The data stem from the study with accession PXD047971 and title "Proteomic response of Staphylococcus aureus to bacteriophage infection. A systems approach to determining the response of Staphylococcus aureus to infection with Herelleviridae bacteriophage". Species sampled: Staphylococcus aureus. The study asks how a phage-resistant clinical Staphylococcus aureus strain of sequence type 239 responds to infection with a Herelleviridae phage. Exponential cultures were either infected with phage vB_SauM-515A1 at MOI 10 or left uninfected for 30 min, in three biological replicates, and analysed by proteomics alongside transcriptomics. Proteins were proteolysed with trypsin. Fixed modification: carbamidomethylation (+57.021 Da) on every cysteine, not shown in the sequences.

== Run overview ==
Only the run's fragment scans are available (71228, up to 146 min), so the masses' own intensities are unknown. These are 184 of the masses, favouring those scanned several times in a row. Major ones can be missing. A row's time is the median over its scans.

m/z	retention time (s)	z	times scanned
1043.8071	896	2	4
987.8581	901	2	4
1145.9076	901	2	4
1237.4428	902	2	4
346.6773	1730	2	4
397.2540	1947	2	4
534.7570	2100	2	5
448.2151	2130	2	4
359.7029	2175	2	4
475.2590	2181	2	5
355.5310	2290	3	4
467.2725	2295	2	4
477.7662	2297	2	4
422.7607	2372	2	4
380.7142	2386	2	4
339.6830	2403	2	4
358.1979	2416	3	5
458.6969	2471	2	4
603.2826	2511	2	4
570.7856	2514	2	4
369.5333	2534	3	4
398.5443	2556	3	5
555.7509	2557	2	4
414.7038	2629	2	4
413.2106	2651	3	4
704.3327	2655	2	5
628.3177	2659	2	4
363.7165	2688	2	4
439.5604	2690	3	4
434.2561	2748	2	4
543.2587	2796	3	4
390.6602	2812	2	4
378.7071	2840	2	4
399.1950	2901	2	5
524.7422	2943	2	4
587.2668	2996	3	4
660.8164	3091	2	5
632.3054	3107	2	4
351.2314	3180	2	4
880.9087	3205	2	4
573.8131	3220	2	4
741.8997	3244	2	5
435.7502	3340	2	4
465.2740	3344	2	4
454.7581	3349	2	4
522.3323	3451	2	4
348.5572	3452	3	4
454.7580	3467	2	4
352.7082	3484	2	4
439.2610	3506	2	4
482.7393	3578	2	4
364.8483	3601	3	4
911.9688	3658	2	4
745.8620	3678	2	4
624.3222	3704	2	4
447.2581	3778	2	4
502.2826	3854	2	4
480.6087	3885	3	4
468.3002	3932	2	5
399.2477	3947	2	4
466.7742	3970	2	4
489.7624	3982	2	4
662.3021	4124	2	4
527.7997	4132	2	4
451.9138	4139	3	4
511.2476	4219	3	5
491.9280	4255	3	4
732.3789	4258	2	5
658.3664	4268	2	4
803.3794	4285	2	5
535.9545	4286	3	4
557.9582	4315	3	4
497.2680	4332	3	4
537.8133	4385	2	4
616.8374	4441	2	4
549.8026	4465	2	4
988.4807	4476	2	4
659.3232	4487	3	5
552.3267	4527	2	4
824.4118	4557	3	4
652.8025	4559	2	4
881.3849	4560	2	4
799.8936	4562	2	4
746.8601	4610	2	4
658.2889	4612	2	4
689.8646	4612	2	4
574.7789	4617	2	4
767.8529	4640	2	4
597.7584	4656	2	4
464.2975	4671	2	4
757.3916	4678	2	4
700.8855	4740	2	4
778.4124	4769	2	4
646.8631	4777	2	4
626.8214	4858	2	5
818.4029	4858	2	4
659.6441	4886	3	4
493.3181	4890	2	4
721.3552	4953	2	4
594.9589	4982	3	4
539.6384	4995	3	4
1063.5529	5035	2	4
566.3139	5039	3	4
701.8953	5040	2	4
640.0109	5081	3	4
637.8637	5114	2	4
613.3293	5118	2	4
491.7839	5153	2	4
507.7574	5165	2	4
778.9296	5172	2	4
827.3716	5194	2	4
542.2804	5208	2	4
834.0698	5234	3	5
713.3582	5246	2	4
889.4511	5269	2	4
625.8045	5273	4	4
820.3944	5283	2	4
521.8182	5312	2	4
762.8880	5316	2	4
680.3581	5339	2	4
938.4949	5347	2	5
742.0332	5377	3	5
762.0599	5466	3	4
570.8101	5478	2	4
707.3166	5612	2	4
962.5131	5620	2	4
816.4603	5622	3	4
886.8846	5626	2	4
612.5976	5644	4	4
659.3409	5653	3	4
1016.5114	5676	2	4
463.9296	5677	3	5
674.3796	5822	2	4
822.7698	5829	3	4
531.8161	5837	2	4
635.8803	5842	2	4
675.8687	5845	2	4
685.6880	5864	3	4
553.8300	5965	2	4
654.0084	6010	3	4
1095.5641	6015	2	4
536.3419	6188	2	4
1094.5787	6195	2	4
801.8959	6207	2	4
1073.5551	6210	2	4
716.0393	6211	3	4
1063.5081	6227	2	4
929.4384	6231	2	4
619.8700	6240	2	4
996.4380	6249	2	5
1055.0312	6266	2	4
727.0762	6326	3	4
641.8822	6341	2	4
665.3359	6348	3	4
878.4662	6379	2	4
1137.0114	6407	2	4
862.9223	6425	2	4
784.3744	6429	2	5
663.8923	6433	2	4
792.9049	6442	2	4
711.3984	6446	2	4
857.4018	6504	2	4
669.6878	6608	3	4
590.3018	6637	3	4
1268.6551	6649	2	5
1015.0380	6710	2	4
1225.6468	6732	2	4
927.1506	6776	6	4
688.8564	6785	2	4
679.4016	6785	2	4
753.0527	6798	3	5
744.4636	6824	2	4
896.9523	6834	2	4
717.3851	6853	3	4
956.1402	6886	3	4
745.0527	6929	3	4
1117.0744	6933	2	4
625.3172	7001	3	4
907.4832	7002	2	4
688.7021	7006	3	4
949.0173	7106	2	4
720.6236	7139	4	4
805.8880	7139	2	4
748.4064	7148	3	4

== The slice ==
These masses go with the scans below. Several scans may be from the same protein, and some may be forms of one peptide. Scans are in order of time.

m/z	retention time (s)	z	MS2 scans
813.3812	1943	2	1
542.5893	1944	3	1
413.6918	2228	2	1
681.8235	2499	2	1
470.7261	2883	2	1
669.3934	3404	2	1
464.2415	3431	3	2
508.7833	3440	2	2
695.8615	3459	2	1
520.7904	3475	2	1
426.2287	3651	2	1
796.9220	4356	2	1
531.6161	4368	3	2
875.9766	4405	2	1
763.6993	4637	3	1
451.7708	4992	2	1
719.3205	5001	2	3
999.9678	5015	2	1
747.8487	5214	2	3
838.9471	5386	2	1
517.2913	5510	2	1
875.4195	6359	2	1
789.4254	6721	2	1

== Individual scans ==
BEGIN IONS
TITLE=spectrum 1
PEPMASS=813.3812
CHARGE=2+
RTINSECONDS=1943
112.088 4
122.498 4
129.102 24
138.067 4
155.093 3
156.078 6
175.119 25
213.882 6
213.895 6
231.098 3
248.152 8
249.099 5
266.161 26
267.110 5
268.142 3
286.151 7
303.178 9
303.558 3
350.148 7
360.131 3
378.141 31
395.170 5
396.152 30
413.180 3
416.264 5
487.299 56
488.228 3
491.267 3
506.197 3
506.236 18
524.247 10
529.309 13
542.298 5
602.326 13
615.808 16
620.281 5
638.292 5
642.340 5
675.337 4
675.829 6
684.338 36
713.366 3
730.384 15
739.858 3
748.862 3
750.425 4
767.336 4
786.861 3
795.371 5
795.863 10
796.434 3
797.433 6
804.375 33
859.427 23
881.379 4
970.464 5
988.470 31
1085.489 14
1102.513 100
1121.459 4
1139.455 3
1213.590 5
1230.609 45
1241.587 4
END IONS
Peptide: EEHKNEEQDAIQR, almost certain, 99%
From: Cell division protein FtsK (ACR79_02015, A0A1S5ZD33)
Annotated peaks:
- y1, 175.12
- y2, 303.18
- y3, 416.26
- y4, 487.30
- y5, 602.33
- y6, 730.38
- y7, 859.43
- y8, 988.47
- y9, 1102.51
- y10, 1230.61
- y10(2+), 615.81
- y11(2+), 684.34
- y12(2+), 748.86
- b3, 396.15
- b4, 524.25
- b5, 638.29
- b6, 767.34
- b9, 1139.46
- y2-17, 286.15
- y8-18, 970.46
- y9-17, 1085.49
- y10-17, 1213.59
- y11-18(2+), 675.34
- y11-17(2+), 675.83
- y12-18(2+), 739.86
- b3-18, 378.14
- b4-18, 506.24
- b5-18, 620.28
- b9-18, 1121.46
- a2, 231.10
- precursor-18(2+), 804.38
- EH-18 internal, 249.10
- HK internal, 266.16
- EH internal, 267.11
- imm. R-17, 112.09

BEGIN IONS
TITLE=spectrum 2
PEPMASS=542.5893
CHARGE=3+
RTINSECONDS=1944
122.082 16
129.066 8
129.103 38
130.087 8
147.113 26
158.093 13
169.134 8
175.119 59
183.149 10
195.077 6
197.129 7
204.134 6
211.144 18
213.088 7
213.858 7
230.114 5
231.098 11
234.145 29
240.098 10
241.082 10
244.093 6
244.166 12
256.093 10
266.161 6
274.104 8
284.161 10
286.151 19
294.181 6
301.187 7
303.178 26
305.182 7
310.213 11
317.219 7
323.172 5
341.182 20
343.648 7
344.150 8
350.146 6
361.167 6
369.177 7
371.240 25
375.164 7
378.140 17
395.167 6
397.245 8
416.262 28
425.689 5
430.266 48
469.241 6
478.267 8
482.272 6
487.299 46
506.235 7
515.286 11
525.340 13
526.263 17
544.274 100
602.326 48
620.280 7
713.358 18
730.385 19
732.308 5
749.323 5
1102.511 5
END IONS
Same neutral mass as scan 1, in a different charge state and at about the same time. Recurring here: scan 1's y1, y2, y3, y4, y5, y6 and y9.
Peptide: EEHKNEEQDAIQR, almost certain, 99%
From: Cell division protein FtsK (ACR79_02015, A0A1S5ZD33)
Annotated peaks:
- y1, 175.12
- y2, 303.18
- y3, 416.26
- y4, 487.30
- y5, 602.33
- y6, 730.39
- y9, 1102.51
- y1-17, 158.09
- y2-17, 286.15
- y6-17, 713.36
- b2-18, 241.08
- b3-18, 378.14
- b4-18, 506.24
- b5-18, 620.28
- b6-18, 749.32
- b6-18(2+), 375.16
- a2, 231.10

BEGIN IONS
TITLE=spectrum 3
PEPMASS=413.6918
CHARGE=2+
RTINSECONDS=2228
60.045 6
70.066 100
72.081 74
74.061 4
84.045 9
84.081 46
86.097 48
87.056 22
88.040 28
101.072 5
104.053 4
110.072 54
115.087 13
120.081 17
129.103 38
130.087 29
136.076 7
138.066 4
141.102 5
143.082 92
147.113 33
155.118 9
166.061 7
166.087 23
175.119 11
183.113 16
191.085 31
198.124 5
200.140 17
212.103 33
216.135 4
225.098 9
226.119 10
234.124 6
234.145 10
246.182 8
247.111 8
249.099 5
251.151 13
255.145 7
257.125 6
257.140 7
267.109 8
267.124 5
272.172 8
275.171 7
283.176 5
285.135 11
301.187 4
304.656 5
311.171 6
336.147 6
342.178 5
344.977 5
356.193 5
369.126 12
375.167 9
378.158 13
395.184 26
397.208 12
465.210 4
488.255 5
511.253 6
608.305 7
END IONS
Peptide: SMPNYSK, almost certain, 98%
From: Cell division protein FtsK (ACR79_02015, A0A1S5ZD33)
Annotated peaks:
- y1, 147.11
- y2, 234.15
- y3, 397.21
- y4, 511.25
- y5, 608.31
- y5(2+), 304.66
- y1-18, 129.10
- y1-17, 130.09
- y2-18, 216.14
- a1, 60.05
- a2, 191.09
- PNY internal, 375.17
- imm. P, 70.07
- imm. K-17, 84.08
- imm. N, 87.06
- imm. M, 104.05
- imm. Y, 136.08

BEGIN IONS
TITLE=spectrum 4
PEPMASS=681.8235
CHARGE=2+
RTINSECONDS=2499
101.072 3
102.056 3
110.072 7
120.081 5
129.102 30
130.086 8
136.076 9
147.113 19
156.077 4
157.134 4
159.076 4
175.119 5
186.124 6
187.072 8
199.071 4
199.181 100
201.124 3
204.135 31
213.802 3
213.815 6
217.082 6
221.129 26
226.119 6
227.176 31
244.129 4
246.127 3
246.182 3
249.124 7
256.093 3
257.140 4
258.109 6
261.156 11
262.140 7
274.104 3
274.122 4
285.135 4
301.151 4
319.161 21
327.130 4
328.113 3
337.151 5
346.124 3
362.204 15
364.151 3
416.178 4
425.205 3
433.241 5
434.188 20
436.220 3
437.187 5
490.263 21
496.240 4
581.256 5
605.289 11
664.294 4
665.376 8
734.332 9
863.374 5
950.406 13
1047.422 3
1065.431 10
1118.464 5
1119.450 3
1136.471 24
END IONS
Peptide: LIADSEEDGATNK, almost certain, 99%
From: Cell division protein FtsK (ACR79_02015, A0A1S5ZD33)
Annotated peaks:
- y1, 147.11
- y2, 261.16
- y3, 362.20
- y4, 433.24
- y5, 490.26
- y6, 605.29
- y7, 734.33
- y8, 863.37
- y9, 950.41
- y10, 1065.43
- y11, 1136.47
- b2, 227.18
- y1-18, 129.10
- y1-17, 130.09
- y2-17, 244.13
- y10-18, 1047.42
- y11-18, 1118.46
- y11-17, 1119.45
- a2, 199.18
- AD-28 internal, 159.08
- AD internal, 187.07
- SE-18 internal, 199.07
- SE internal, 217.08
- ADS-18 internal, 256.09
- ADS internal, 274.10
- SEE-18 internal, 328.11
- SEE internal, 346.12
- imm. E, 102.06

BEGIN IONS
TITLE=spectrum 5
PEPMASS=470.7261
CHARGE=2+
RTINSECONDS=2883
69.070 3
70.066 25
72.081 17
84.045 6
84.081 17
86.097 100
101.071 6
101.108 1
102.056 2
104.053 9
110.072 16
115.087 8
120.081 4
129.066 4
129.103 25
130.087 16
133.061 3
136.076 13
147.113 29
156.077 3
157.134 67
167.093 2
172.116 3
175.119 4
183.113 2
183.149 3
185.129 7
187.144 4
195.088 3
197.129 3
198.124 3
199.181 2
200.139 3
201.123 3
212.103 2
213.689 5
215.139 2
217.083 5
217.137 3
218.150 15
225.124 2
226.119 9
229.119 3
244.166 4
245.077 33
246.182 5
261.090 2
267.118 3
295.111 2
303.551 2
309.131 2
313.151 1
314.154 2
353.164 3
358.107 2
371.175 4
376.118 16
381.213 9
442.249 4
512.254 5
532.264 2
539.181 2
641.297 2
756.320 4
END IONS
Peptide: AIDEMYAK, almost certain, 99%
From: Cell division protein FtsK (ACR79_02015, A0A1S5ZD33)
Annotated peaks:
- y1, 147.11
- y2, 218.15
- y3, 381.21
- y4, 512.25
- y5, 641.30
- y6, 756.32
- b2, 185.13
- y1-18, 129.10
- y1-17, 130.09
- y2-18, 200.14
- y2-17, 201.12
- a2, 157.13
- DE-28 internal, 217.08
- ID internal, 229.12
- DE internal, 245.08
- EM internal, 261.09
- MY-28 internal, 267.12
- MY internal, 295.11
- DEM-18 internal, 358.11
- DEM internal, 376.12
- DEMY internal, 539.18
- imm. E-18, 84.05
- imm. K-17, 84.08
- imm. L/I, 86.10
- imm. K, 101.11
- imm. E, 102.06
- imm. M, 104.05
- imm. Y, 136.08

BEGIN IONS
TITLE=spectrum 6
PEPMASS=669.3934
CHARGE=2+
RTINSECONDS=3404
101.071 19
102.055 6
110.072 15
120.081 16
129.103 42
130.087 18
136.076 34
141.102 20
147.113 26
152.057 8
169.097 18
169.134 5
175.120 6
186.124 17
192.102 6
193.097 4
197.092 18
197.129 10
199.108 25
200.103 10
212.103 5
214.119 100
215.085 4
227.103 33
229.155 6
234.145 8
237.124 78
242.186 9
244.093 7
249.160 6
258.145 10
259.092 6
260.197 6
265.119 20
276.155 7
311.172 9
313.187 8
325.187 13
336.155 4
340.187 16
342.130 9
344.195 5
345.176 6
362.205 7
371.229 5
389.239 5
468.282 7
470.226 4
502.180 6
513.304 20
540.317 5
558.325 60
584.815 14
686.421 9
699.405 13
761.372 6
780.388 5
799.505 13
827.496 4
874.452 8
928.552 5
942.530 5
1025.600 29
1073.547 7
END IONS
Peptide: VNVPELKPVQSK, almost certain, 99%
From: Cell division protein FtsK (ACR79_02015, A0A1S5ZD33)
Annotated peaks:
- y1, 147.11
- y2, 234.15
- y3, 362.21
- y5, 558.33
- y6, 686.42
- y7, 799.51
- y8, 928.55
- y9, 1025.60
- y9(2+), 513.30
- b2, 214.12
- b3, 313.19
- y1-18, 129.10
- y1-17, 130.09
- y3-18, 344.20
- y3-17, 345.18
- y5-18, 540.32
- b2-17, 197.09
- a2, 186.12
- NVP internal, 311.17
- PVQ internal, 325.19
- PEL internal, 340.19
- ELK internal, 371.23
- PELK internal, 468.28
- imm. Q, 101.07
- imm. E, 102.06

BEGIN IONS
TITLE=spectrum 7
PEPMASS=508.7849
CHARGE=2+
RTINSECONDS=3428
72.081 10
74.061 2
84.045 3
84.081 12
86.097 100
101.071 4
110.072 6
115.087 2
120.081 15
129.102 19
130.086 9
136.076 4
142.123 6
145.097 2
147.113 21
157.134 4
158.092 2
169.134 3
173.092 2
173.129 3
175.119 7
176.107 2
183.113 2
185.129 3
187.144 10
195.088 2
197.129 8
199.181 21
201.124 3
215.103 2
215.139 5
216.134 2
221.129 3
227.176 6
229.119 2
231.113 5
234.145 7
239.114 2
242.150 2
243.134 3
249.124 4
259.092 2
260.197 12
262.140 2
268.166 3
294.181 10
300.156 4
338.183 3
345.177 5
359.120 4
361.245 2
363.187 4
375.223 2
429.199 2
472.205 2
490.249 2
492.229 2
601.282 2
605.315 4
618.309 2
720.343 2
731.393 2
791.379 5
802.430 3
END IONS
Peptide: ITALQDDIK, almost certain, 99%
From: Cell division protein FtsK (ACR79_02015, A0A1S5ZD33)
Annotated peaks:
- y1, 147.11
- y2, 260.20
- y3, 375.22
- y4, 490.25
- y5, 618.31
- y6, 731.39
- y7, 802.43
- b2, 215.14
- y1-18, 129.10
- y1-17, 130.09
- y5-17, 601.28
- b2-18, 197.13
- b3-18, 268.17
- a2, 187.14
- TA-28 internal, 145.10
- AL-28 internal, 157.13
- TA internal, 173.09
- AL internal, 185.13
- DI-28 internal, 201.12
- DI internal, 229.12
- LQ internal, 242.15
- QDD internal, 359.12
- LQDD internal, 472.21
- imm. T, 74.06
- imm. Q-17, 84.05
- imm. K-17, 84.08
- imm. L/I, 86.10
- imm. Q, 101.07

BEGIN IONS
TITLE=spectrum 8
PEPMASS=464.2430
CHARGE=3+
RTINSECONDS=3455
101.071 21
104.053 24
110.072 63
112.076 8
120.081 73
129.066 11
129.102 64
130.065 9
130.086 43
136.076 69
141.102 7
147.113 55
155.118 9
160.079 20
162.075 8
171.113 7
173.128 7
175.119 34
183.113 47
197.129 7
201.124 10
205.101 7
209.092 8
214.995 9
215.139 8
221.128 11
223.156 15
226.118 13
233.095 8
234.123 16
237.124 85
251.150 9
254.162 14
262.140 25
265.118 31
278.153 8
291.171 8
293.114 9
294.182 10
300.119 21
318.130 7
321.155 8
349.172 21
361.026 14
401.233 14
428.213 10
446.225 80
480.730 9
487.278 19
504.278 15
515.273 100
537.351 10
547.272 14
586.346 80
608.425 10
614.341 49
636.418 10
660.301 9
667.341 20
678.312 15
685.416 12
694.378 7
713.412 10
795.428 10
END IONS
Peptide: RPFNVVMTPSDK, almost certain, 99%
From: Cell division protein FtsK (ACR79_02015, A0A1S5ZD33)
Annotated peaks:
- y1, 147.11
- y2, 262.14
- y3, 349.17
- y4, 446.23
- y5, 547.27
- y6, 678.31
- b2, 254.16
- b3, 401.23
- b4, 515.27
- b5, 614.34
- b6, 713.41
- y1-18, 129.10
- y1-17, 130.09
- y4-18, 428.21
- y6-18, 660.30
- a4, 487.28
- a5, 586.35
- a6, 685.42
- PSD internal, 300.12
- imm. M, 104.05
- imm. F, 120.08

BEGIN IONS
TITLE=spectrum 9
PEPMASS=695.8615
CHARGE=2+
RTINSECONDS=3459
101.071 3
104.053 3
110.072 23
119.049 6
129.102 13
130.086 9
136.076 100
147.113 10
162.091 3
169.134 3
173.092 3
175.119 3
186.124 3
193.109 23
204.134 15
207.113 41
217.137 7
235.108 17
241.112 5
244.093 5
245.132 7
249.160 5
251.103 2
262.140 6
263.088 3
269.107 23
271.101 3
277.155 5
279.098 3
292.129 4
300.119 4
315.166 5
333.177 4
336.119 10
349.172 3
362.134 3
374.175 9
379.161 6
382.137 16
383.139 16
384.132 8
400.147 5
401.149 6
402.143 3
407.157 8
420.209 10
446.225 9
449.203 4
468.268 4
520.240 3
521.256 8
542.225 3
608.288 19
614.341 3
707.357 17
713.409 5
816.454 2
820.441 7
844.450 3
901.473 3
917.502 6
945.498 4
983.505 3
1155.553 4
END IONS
Same neutral mass as scan 8, at another charge and at about the same time. Recurring here: scan 8's b5, b6, y1, y2, y3 and y4.
Peptide: RPFNVVMTPSDK, highly likely, 90%
From: Cell division protein FtsK (ACR79_02015, A0A1S5ZD33)
Annotated peaks:
- y1, 147.11
- y2, 262.14
- y3, 349.17
- y4, 446.23
- b5, 614.34
- b6, 713.41
- b7, 844.45
- b8, 945.50
- y1-18, 129.10
- y1-17, 130.09
- a7, 816.45
- a8, 917.50
- imm. M, 104.05

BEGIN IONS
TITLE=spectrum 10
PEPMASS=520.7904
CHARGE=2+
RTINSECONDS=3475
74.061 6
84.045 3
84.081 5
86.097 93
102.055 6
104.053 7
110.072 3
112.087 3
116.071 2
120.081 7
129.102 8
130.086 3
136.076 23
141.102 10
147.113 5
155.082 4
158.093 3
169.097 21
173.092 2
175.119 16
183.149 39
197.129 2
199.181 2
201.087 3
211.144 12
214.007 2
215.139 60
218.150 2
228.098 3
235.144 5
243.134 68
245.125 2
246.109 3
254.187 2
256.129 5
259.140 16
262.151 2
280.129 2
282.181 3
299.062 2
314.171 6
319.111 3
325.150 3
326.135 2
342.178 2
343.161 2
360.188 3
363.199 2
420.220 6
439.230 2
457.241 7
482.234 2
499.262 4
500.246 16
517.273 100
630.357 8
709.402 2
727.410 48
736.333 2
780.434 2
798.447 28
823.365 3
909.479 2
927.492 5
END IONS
Peptide: IEAPIPGTSR, almost certain, 99%
From: Cell division protein FtsK (ACR79_02015, A0A1S5ZD33)
Annotated peaks:
- y1, 175.12
- y2, 262.15
- y3, 363.20
- y4, 420.22
- y5, 517.27
- y5(2+), 259.14
- y6, 630.36
- y7, 727.41
- y8, 798.45
- y9, 927.49
- b2, 243.13
- b3, 314.17
- y1-17, 158.09
- y2-17, 245.13
- y5-18, 499.26
- y5-17, 500.25
- y7-18, 709.40
- y8-18, 780.43
- y9-18, 909.48
- a2, 215.14
- AP-28 internal, 141.10
- PG internal, 155.08
- AP internal, 169.10
- EA-28 internal, 173.09
- PI-28 internal, 183.15
- EA internal, 201.09
- PI internal, 211.14
- GTS-18 internal, 228.10
- GTS internal, 246.11
- PGT internal, 256.13
- API internal, 282.18
- PGTS internal, 343.16
- imm. T, 74.06
- imm. E-18, 84.05
- imm. L/I, 86.10
- imm. E, 102.06
- imm. R-17, 112.09

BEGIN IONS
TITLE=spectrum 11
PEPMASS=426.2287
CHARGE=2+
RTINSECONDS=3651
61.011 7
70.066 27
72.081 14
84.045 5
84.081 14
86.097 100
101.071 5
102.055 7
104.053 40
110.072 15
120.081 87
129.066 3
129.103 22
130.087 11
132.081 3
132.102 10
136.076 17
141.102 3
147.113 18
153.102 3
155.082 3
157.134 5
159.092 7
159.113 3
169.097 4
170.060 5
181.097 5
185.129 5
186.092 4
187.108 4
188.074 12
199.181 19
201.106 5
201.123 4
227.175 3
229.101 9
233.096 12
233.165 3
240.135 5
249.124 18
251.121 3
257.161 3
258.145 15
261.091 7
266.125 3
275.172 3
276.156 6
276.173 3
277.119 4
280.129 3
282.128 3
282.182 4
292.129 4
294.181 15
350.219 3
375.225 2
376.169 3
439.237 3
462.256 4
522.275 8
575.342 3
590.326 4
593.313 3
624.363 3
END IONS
Peptide: FELSVEK, highly likely, 95%
From: Cell division protein FtsK (ACR79_02015, A0A1S5ZD33)
Annotated peaks:
- y1, 147.11
- y2, 276.16
- y3, 375.23
- y4, 462.26
- y5, 575.34
- b2, 277.12
- y1-18, 129.10
- y1-17, 130.09
- y2-18, 258.15
- a2, 249.12
- SV-28 internal, 159.11
- SV-18 internal, 169.10
- SV internal, 187.11
- LS internal, 201.12
- imm. V, 72.08
- imm. E-18, 84.05
- imm. K-17, 84.08
- imm. L/I, 86.10
- imm. E, 102.06
- imm. F, 120.08

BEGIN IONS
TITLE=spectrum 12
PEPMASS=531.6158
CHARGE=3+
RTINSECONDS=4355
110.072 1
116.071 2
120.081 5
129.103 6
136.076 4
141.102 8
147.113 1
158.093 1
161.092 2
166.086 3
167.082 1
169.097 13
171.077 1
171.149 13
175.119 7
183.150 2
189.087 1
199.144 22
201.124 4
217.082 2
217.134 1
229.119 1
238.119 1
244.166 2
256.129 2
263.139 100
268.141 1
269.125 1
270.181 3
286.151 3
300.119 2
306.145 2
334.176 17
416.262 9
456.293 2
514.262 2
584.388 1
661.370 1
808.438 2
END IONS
Peptide: TSEVPSAIFGTMKPK, highly likely, 90%
From: Cell division protein FtsK (ACR79_02015, A0A1S5ZD33)
Annotated peaks:
- y1, 147.11
- y2, 244.17
- y6, 661.37
- y7, 808.44
- b2, 189.09
- y1-18, 129.10
- b2-18, 171.08
- b3-18, 300.12
- a2, 161.09
- imm. F, 120.08

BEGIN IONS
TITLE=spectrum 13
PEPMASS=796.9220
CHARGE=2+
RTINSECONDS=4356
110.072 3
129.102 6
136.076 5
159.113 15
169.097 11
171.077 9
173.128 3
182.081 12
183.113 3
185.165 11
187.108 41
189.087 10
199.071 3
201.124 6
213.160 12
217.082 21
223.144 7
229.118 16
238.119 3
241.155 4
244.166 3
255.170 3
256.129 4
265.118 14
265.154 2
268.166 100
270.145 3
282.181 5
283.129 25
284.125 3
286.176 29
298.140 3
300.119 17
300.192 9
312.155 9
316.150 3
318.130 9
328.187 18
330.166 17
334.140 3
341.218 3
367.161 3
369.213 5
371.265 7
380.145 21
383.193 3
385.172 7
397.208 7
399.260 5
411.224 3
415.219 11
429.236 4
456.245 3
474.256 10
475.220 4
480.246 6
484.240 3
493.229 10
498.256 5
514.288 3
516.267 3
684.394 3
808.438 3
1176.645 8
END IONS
Same neutral mass as scan 12, in a different charge state and at about the same time. The peaks in common include scan 12's b2, y2 and y7.
Peptide: TSEVPSAIFGTMKPK, highly likely, 90%
From: Cell division protein FtsK (ACR79_02015, A0A1S5ZD33)
Annotated peaks:
- y2, 244.17
- y7, 808.44
- y11, 1176.65
- b2, 189.09
- b3, 318.13
- y1-18, 129.10
- b2-18, 171.08
- b3-18, 300.12

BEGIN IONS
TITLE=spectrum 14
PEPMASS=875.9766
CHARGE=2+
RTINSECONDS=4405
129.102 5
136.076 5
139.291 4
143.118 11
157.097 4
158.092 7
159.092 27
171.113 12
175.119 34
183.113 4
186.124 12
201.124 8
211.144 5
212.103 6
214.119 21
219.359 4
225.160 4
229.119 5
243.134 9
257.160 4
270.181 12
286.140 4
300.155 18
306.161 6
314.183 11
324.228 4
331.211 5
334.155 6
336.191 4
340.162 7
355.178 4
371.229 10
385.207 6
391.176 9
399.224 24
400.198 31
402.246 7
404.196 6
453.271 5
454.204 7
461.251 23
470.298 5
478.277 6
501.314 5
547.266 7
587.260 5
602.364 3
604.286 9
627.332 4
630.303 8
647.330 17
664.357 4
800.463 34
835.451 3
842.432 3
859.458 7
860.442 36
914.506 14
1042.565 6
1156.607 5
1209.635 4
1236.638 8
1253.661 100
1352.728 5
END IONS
Peptide: VGIEVPNQNPTTVNLR, almost certain, 99%
From: Cell division protein FtsK (ACR79_02015, A0A1S5ZD33)
Annotated peaks:
- y1, 175.12
- y3, 402.25
- y4, 501.31
- y5, 602.36
- y7, 800.46
- y8, 914.51
- y9, 1042.57
- y10, 1156.61
- y11, 1253.66
- y11(2+), 627.33
- y12, 1352.73
- b2, 157.10
- b3, 270.18
- b4, 399.22
- y1-17, 158.09
- y11-17, 1236.64
- a2, 129.10
- a4, 371.23
- GIE internal, 300.16
- PNQ internal, 340.16
- PNQN internal, 454.20

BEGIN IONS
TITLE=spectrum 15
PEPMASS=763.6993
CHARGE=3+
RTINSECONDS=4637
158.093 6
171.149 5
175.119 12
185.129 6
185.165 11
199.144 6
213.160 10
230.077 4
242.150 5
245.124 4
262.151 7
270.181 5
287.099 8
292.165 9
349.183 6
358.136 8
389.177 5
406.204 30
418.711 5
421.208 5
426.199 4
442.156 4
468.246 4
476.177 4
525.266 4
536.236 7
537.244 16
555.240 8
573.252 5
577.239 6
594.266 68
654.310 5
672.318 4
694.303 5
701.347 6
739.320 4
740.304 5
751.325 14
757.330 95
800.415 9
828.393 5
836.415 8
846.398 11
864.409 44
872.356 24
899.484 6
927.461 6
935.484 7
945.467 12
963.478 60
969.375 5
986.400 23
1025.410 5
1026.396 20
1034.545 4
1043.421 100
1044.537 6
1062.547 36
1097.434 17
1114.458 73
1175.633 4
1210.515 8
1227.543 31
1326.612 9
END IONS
Peptide: YKEDGTGLVVLAGNDYGMGSSR, almost certain, 99%
From: Aconitate hydratase A (acnA, P63433)
Annotated peaks:
- y1, 175.12
- y2, 262.15
- y3, 349.18
- y4, 406.20
- y5, 537.24
- y6, 594.27
- y7, 757.33
- y8, 872.36
- y9, 986.40
- y10, 1043.42
- y11, 1114.46
- y12, 1227.54
- y13, 1326.61
- b2, 292.17
- b3, 421.21
- b4, 536.24
- b6, 694.30
- b7, 751.33
- b8, 864.41
- b9, 963.48
- b10, 1062.55
- b11, 1175.63
- y1-17, 158.09
- y2-17, 245.12
- y4-17, 389.18
- y6-17, 577.24
- y7-18, 739.32
- y7-17, 740.30
- y9-17, 969.38
- y10-18, 1025.41
- y10-17, 1026.40
- y11-17, 1097.43
- y12-17, 1210.52
- b8-18, 846.40
- b9-18, 945.47
- b10-18, 1044.54
- a8, 836.42
- a9, 935.48
- a10, 1034.55
- VV-28 internal, 171.15
- LA internal, 185.13
- LV-28 internal, 185.17
- VV internal, 199.14
- LV internal, 213.16
- ND internal, 230.08
- LAG internal, 242.15
- GLV internal, 270.18
- GND internal, 287.10
- AGND internal, 358.14

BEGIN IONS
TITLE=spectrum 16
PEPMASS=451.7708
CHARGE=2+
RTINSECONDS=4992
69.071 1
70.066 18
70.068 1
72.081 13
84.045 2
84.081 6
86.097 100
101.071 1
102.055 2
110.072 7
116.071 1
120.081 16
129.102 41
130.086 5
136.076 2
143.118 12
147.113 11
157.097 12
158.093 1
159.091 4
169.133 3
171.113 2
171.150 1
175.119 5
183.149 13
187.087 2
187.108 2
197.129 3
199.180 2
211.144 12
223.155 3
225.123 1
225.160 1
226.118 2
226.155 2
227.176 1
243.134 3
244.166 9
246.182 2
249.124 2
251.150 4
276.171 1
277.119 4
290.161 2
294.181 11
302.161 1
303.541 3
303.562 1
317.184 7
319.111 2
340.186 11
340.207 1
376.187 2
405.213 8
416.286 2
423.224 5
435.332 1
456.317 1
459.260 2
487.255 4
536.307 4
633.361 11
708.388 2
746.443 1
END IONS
Peptide: GVLPLEFK, almost certain, 99%
From: Aconitate hydratase A (acnA, P63433)
Annotated peaks:
- y1, 147.11
- y2, 294.18
- y3, 423.22
- y4, 536.31
- y5, 633.36
- y5(2+), 317.18
- y6, 746.44
- b2, 157.10
- y1-17, 130.09
- y2-18, 276.17
- y3-18, 405.21
- a2, 129.10
- LP-28 internal, 183.15
- LP internal, 211.14
- LE-18 internal, 225.12
- LE internal, 243.13
- EF-28 internal, 249.12
- EF internal, 277.12
- PLE internal, 340.19
- PLEF internal, 487.26
- imm. P, 70.07
- imm. V, 72.08
- imm. E-18, 84.05
- imm. K-17, 84.08
- imm. L/I, 86.10
- imm. E, 102.06
- imm. F, 120.08

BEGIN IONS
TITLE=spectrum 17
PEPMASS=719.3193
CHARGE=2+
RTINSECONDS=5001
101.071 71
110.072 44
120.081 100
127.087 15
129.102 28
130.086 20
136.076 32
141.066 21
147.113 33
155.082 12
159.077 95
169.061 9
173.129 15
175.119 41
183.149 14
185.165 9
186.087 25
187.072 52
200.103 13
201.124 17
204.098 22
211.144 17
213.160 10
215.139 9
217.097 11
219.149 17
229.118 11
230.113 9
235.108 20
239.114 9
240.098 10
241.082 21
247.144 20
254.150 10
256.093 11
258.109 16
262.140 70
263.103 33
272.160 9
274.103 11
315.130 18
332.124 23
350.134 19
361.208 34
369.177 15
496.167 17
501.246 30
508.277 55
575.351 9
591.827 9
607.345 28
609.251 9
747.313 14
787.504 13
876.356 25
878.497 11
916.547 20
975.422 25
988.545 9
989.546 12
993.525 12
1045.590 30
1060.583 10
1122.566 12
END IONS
Peptide: FDSLVEMDYYR, almost certain, 99%
From: Aconitate hydratase A (acnA, P63433)
Annotated peaks:
- y1, 175.12
- y3, 501.25
- y5, 747.31
- y6, 876.36
- y7, 975.42
- b2, 263.10
- b3, 350.13
- b3-18, 332.12
- a2, 235.11
- imm. F, 120.08
- imm. Y, 136.08

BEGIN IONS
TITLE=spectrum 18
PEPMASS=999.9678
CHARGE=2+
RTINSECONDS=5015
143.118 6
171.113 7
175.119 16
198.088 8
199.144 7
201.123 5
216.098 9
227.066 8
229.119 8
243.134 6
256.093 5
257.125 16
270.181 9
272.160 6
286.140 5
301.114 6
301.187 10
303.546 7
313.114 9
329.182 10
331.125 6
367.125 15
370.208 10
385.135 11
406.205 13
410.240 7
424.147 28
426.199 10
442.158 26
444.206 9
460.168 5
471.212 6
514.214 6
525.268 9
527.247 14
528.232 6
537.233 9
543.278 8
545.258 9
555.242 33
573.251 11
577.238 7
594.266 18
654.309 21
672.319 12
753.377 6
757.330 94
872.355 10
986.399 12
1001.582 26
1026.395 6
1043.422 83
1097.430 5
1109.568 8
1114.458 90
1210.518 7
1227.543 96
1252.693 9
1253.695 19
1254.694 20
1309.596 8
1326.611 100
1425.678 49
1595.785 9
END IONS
Peptide: EDGTGLVVLAGNDYGMGSSR selected as M+1, almost certain, 99%
From: Aconitate hydratase A (acnA, P63433)
Annotated peaks:
- y1, 175.12
- y4, 406.21
- y6, 594.27
- y7, 757.33
- y8, 872.36
- y9, 986.40
- y10, 1043.42
- y11, 1114.46
- y12, 1227.54
- y13, 1326.61
- y14, 1425.68
- y16, 1595.79
- b5, 460.17
- b6, 573.25
- b7, 672.32
- y6-17, 577.24
- y10-17, 1026.40
- y11-17, 1097.43
- y12-17, 1210.52
- y13-17, 1309.60
- b2-18, 227.07
- b4-18, 385.14
- b5-18, 442.16
- b6-18, 555.24
- b7-18, 654.31
- b8-18, 753.38
- a6, 545.26
- GL-28 internal, 143.12
- GL internal, 171.11
- GTG-18 internal, 198.09
- VV internal, 199.14
- GTG internal, 216.10
- GLV internal, 270.18
- TGL internal, 272.16
- GTGL internal, 329.18
- DGTG internal, 331.13

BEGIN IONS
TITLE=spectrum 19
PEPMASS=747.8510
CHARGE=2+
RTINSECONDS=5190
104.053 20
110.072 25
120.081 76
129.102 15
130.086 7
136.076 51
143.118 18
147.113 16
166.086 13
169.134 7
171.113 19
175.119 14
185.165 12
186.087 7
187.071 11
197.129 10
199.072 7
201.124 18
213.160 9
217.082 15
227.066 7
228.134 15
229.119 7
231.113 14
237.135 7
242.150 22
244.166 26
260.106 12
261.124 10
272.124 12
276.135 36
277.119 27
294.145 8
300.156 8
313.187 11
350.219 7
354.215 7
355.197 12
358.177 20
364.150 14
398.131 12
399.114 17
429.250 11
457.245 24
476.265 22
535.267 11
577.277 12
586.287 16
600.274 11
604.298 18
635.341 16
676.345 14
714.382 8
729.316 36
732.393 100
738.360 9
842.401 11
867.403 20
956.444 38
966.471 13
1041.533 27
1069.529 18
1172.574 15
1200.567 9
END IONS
Peptide: QDGDLVEFDAMVR, highly likely, 90%
From: Aconitate hydratase A (acnA, P63433)
Annotated peaks:
- y1, 175.12
- y4, 476.27
- y6, 738.36
- y7, 867.40
- y8, 966.47
- b2-17, 227.07
- b4-18, 398.13
- b4-17, 399.11
- imm. M, 104.05
- imm. F, 120.08

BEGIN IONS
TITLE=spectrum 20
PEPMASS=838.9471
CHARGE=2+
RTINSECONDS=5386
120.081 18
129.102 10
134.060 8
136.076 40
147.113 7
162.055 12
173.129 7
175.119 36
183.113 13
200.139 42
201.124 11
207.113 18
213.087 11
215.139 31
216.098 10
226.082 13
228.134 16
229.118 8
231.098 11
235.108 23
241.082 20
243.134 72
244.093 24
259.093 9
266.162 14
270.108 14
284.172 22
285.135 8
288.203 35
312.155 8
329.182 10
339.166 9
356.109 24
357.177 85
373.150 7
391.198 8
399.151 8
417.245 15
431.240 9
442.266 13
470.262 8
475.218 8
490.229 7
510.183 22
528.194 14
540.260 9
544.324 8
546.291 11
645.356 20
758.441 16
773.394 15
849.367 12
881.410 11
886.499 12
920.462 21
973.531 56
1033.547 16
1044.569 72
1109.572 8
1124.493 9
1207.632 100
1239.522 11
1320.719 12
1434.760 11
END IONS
Peptide: IENIYASQIVEEIR, almost certain, 99%
From: Cell division protein FtsK (ACR79_02015, A0A1S5ZD33)
Annotated peaks:
- y1, 175.12
- y2, 288.20
- y3, 417.25
- y4, 546.29
- y5, 645.36
- y6, 758.44
- y7, 886.50
- y8, 973.53
- y9, 1044.57
- y10, 1207.63
- y11, 1320.72
- y12, 1434.76
- b2, 243.13
- b3, 357.18
- b4, 470.26
- b3-18, 339.17
- a2, 215.14
- a3, 329.18
- a4, 442.27
- NI-28 internal, 200.14
- VE-28 internal, 201.12
- YA-28 internal, 207.11
- SQ internal, 216.10
- EN-18 internal, 226.08
- NI internal, 228.13
- VE internal, 229.12
- EE-28 internal, 231.10
- YA internal, 235.11
- EE-18 internal, 241.08
- EN internal, 244.09
- EE internal, 259.09
- NIY internal, 391.20
- imm. Y, 136.08

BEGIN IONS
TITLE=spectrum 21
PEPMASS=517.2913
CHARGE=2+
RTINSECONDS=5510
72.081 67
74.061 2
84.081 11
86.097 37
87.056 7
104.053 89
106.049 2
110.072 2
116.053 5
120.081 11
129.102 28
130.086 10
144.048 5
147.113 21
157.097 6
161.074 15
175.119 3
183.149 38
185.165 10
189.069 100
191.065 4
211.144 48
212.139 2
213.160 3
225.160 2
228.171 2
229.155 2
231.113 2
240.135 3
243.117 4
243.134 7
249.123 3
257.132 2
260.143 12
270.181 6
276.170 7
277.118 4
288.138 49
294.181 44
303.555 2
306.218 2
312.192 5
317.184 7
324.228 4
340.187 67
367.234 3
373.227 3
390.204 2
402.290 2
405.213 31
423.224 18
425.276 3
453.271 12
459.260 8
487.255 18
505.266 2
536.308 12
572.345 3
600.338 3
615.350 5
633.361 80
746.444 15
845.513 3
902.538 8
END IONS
Against scan 16, this peptide measures about 131.04 Da heavier. The peaks in common include that scan's y1, y2, y3, y4, y5, y5(2+) and y6. Moved by the same mass: scan 16's b2 to 288.14 (b3 here).
Peptide: MGVLPLEFK, almost certain, 99%
From: Aconitate hydratase A (acnA, P63433)
Annotated peaks:
- y1, 147.11
- y2, 294.18
- y3, 423.22
- y4, 536.31
- y5, 633.36
- y5(2+), 317.18
- y6, 746.44
- y7, 845.51
- y8, 902.54
- b2, 189.07
- b3, 288.14
- y1-18, 129.10
- y1-17, 130.09
- y2-18, 276.17
- y3-18, 405.21
- y5-18, 615.35
- a2, 161.07
- a3, 260.14
- GV internal, 157.10
- LP-28 internal, 183.15
- VL-28 internal, 185.17
- LP internal, 211.14
- VL internal, 213.16
- LE internal, 243.13
- EF-28 internal, 249.12
- GVL internal, 270.18
- EF internal, 277.12
- LPL internal, 324.23
- PLE internal, 340.19
- GVLP internal, 367.23
- LEF internal, 390.20
- LPLE internal, 453.27
- PLEF internal, 487.26
- imm. V, 72.08
- imm. K-17, 84.08
- imm. L/I, 86.10
- imm. M, 104.05
- imm. F, 120.08

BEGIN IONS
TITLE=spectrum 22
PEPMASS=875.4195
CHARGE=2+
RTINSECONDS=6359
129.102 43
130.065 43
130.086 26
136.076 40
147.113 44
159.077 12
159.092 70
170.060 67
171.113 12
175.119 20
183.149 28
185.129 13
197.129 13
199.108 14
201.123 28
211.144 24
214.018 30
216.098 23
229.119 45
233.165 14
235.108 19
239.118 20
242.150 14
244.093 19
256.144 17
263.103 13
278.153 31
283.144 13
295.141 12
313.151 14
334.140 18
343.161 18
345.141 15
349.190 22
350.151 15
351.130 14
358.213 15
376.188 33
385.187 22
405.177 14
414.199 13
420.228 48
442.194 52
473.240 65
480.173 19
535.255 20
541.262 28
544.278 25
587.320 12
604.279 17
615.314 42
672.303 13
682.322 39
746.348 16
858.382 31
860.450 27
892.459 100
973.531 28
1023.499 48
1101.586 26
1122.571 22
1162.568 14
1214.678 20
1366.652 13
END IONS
Peptide: WPTNEVMPIFDAAMK, almost certain, 99%
From: Aconitate hydratase A (acnA, P63433)
Annotated peaks:
- y1, 147.11
- y2, 278.15
- y3, 349.19
- y4, 420.23
- y5, 535.26
- y6, 682.32
- y8, 892.46
- y9, 1023.50
- y10, 1122.57
- b3, 385.19
- b7, 858.38
- y1-18, 129.10
- y1-17, 130.09
- a2, 256.14
- PTN-18 internal, 295.14
- PTN internal, 313.15
- FDA internal, 334.14
- NEV internal, 343.16
- TNE internal, 345.14
- PIF internal, 358.21
- IFD internal, 376.19
- FDAA internal, 405.18
- PTNE internal, 442.19
- PIFD internal, 473.24
- PTNEV internal, 541.26
- PIFDA internal, 544.28
- PIFDAA internal, 615.31
- PTNEVM internal, 672.30
- imm. W, 159.09

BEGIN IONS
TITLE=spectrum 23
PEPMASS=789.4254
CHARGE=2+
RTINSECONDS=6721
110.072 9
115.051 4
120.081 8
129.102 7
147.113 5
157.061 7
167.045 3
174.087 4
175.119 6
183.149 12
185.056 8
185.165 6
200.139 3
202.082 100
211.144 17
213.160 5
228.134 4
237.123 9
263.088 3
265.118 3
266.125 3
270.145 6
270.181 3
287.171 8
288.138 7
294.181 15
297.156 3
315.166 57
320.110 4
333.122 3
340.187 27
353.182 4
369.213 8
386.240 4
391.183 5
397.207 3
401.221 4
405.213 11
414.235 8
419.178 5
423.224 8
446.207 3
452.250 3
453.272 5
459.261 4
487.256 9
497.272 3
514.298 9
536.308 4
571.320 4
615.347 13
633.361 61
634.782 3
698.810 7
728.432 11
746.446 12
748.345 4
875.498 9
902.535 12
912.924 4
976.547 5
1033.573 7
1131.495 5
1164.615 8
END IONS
Against scan 21, this peptide measures about 544.27 Da heavier. The peaks in common include that scan's y1, y2, y3, y4, y5, y6 and y8.
Peptide: SNLVMMGVLPLEFK, almost certain, 99%
From: Aconitate hydratase A (acnA, P63433)
Annotated peaks:
- y1, 147.11
- y2, 294.18
- y3, 423.22
- y4, 536.31
- y5, 633.36
- y6, 746.45
- y8, 902.54
- y9, 1033.57
- y10, 1164.62
- b2, 202.08
- b3, 315.17
- b4, 414.24
- y1-18, 129.10
- y3-18, 405.21
- y5-18, 615.35
- y6-18, 728.43
- b2-17, 185.06
- b3-18, 297.16
- b4-17, 397.21
- a2, 174.09
- a3, 287.17
- a4, 386.24
- LP-28 internal, 183.15
- LV-28 internal, 185.17
- NL-28 internal, 200.14
- LP internal, 211.14
- LV internal, 213.16
- NL internal, 228.13
- MM internal, 263.09
- GVL internal, 270.18
- MGV internal, 288.14
- MMG internal, 320.11
- PLE internal, 340.19
- MGVL internal, 401.22
- VMMG internal, 419.18
- LPLE internal, 453.27
- PLEF internal, 487.26
- imm. F, 120.08
Probable second peptide in the scan: TYESHGDELVHQVITDLNQTFITPIER (4+, m/z 789.65): y1 175.12, b2 265.12, y4 514.30, y7 875.50, y8 976.55, b10 1131.50

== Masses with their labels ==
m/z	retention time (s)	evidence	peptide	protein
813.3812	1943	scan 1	EEHKNEEQDAIQR	Cell division protein FtsK (A0A1S5ZD33)
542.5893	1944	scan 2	EEHKNEEQDAIQR	Cell division protein FtsK (A0A1S5ZD33)
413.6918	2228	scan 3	SMPNYSK	Cell division protein FtsK (A0A1S5ZD33)
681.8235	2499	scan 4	LIADSEEDGATNK	Cell division protein FtsK (A0A1S5ZD33)
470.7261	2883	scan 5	AIDEMYAK	Cell division protein FtsK (A0A1S5ZD33)
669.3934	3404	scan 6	VNVPELKPVQSK	Cell division protein FtsK (A0A1S5ZD33)
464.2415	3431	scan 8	RPFNVVMTPSDK	Cell division protein FtsK (A0A1S5ZD33)
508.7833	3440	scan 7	ITALQDDIK	Cell division protein FtsK (A0A1S5ZD33)
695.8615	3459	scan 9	RPFNVVMTPSDK	Cell division protein FtsK (A0A1S5ZD33)
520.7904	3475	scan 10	IEAPIPGTSR	Cell division protein FtsK (A0A1S5ZD33)
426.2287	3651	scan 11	FELSVEK	Cell division protein FtsK (A0A1S5ZD33)
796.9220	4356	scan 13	TSEVPSAIFGTMKPK	Cell division protein FtsK (A0A1S5ZD33)
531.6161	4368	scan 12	TSEVPSAIFGTMKPK	Cell division protein FtsK (A0A1S5ZD33)
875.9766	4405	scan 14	VGIEVPNQNPTTVNLR	Cell division protein FtsK (A0A1S5ZD33)
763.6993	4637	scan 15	YKEDGTGLVVLAGNDYGMGSSR	acnA
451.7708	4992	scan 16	GVLPLEFK	acnA
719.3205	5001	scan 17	FDSLVEMDYYR	acnA
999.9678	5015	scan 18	EDGTGLVVLAGNDYGMGSSR selected as M+1	acnA
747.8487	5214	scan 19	QDGDLVEFDAMVR	acnA
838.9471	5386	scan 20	IENIYASQIVEEIR	Cell division protein FtsK (A0A1S5ZD33)
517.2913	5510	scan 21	MGVLPLEFK	acnA
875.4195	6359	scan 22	WPTNEVMPIFDAAMK	acnA
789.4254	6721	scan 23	SNLVMMGVLPLEFK	acnA

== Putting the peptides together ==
- Scans 1, 2, 3, 4, 5, 6, 7, 8, 9, 10, 11, 12, 13, 14 and 20: 12 peptides of Cell division protein FtsK (ACR79_02015, A0A1S5ZD33). These scans cover residues 183-197, 264-270, 277-290, 312-332, 446-458, 609-620, 632-643, 867-873, 880-888 and 898-923 of its 1274 residues.
- Scans 15, 16, 17, 18, 19, 21, 22 and 23: 8 peptides of Aconitate hydratase A (acnA, P63433). These scans cover residues 751-787, 813-826 and 863-886 of its 901 residues.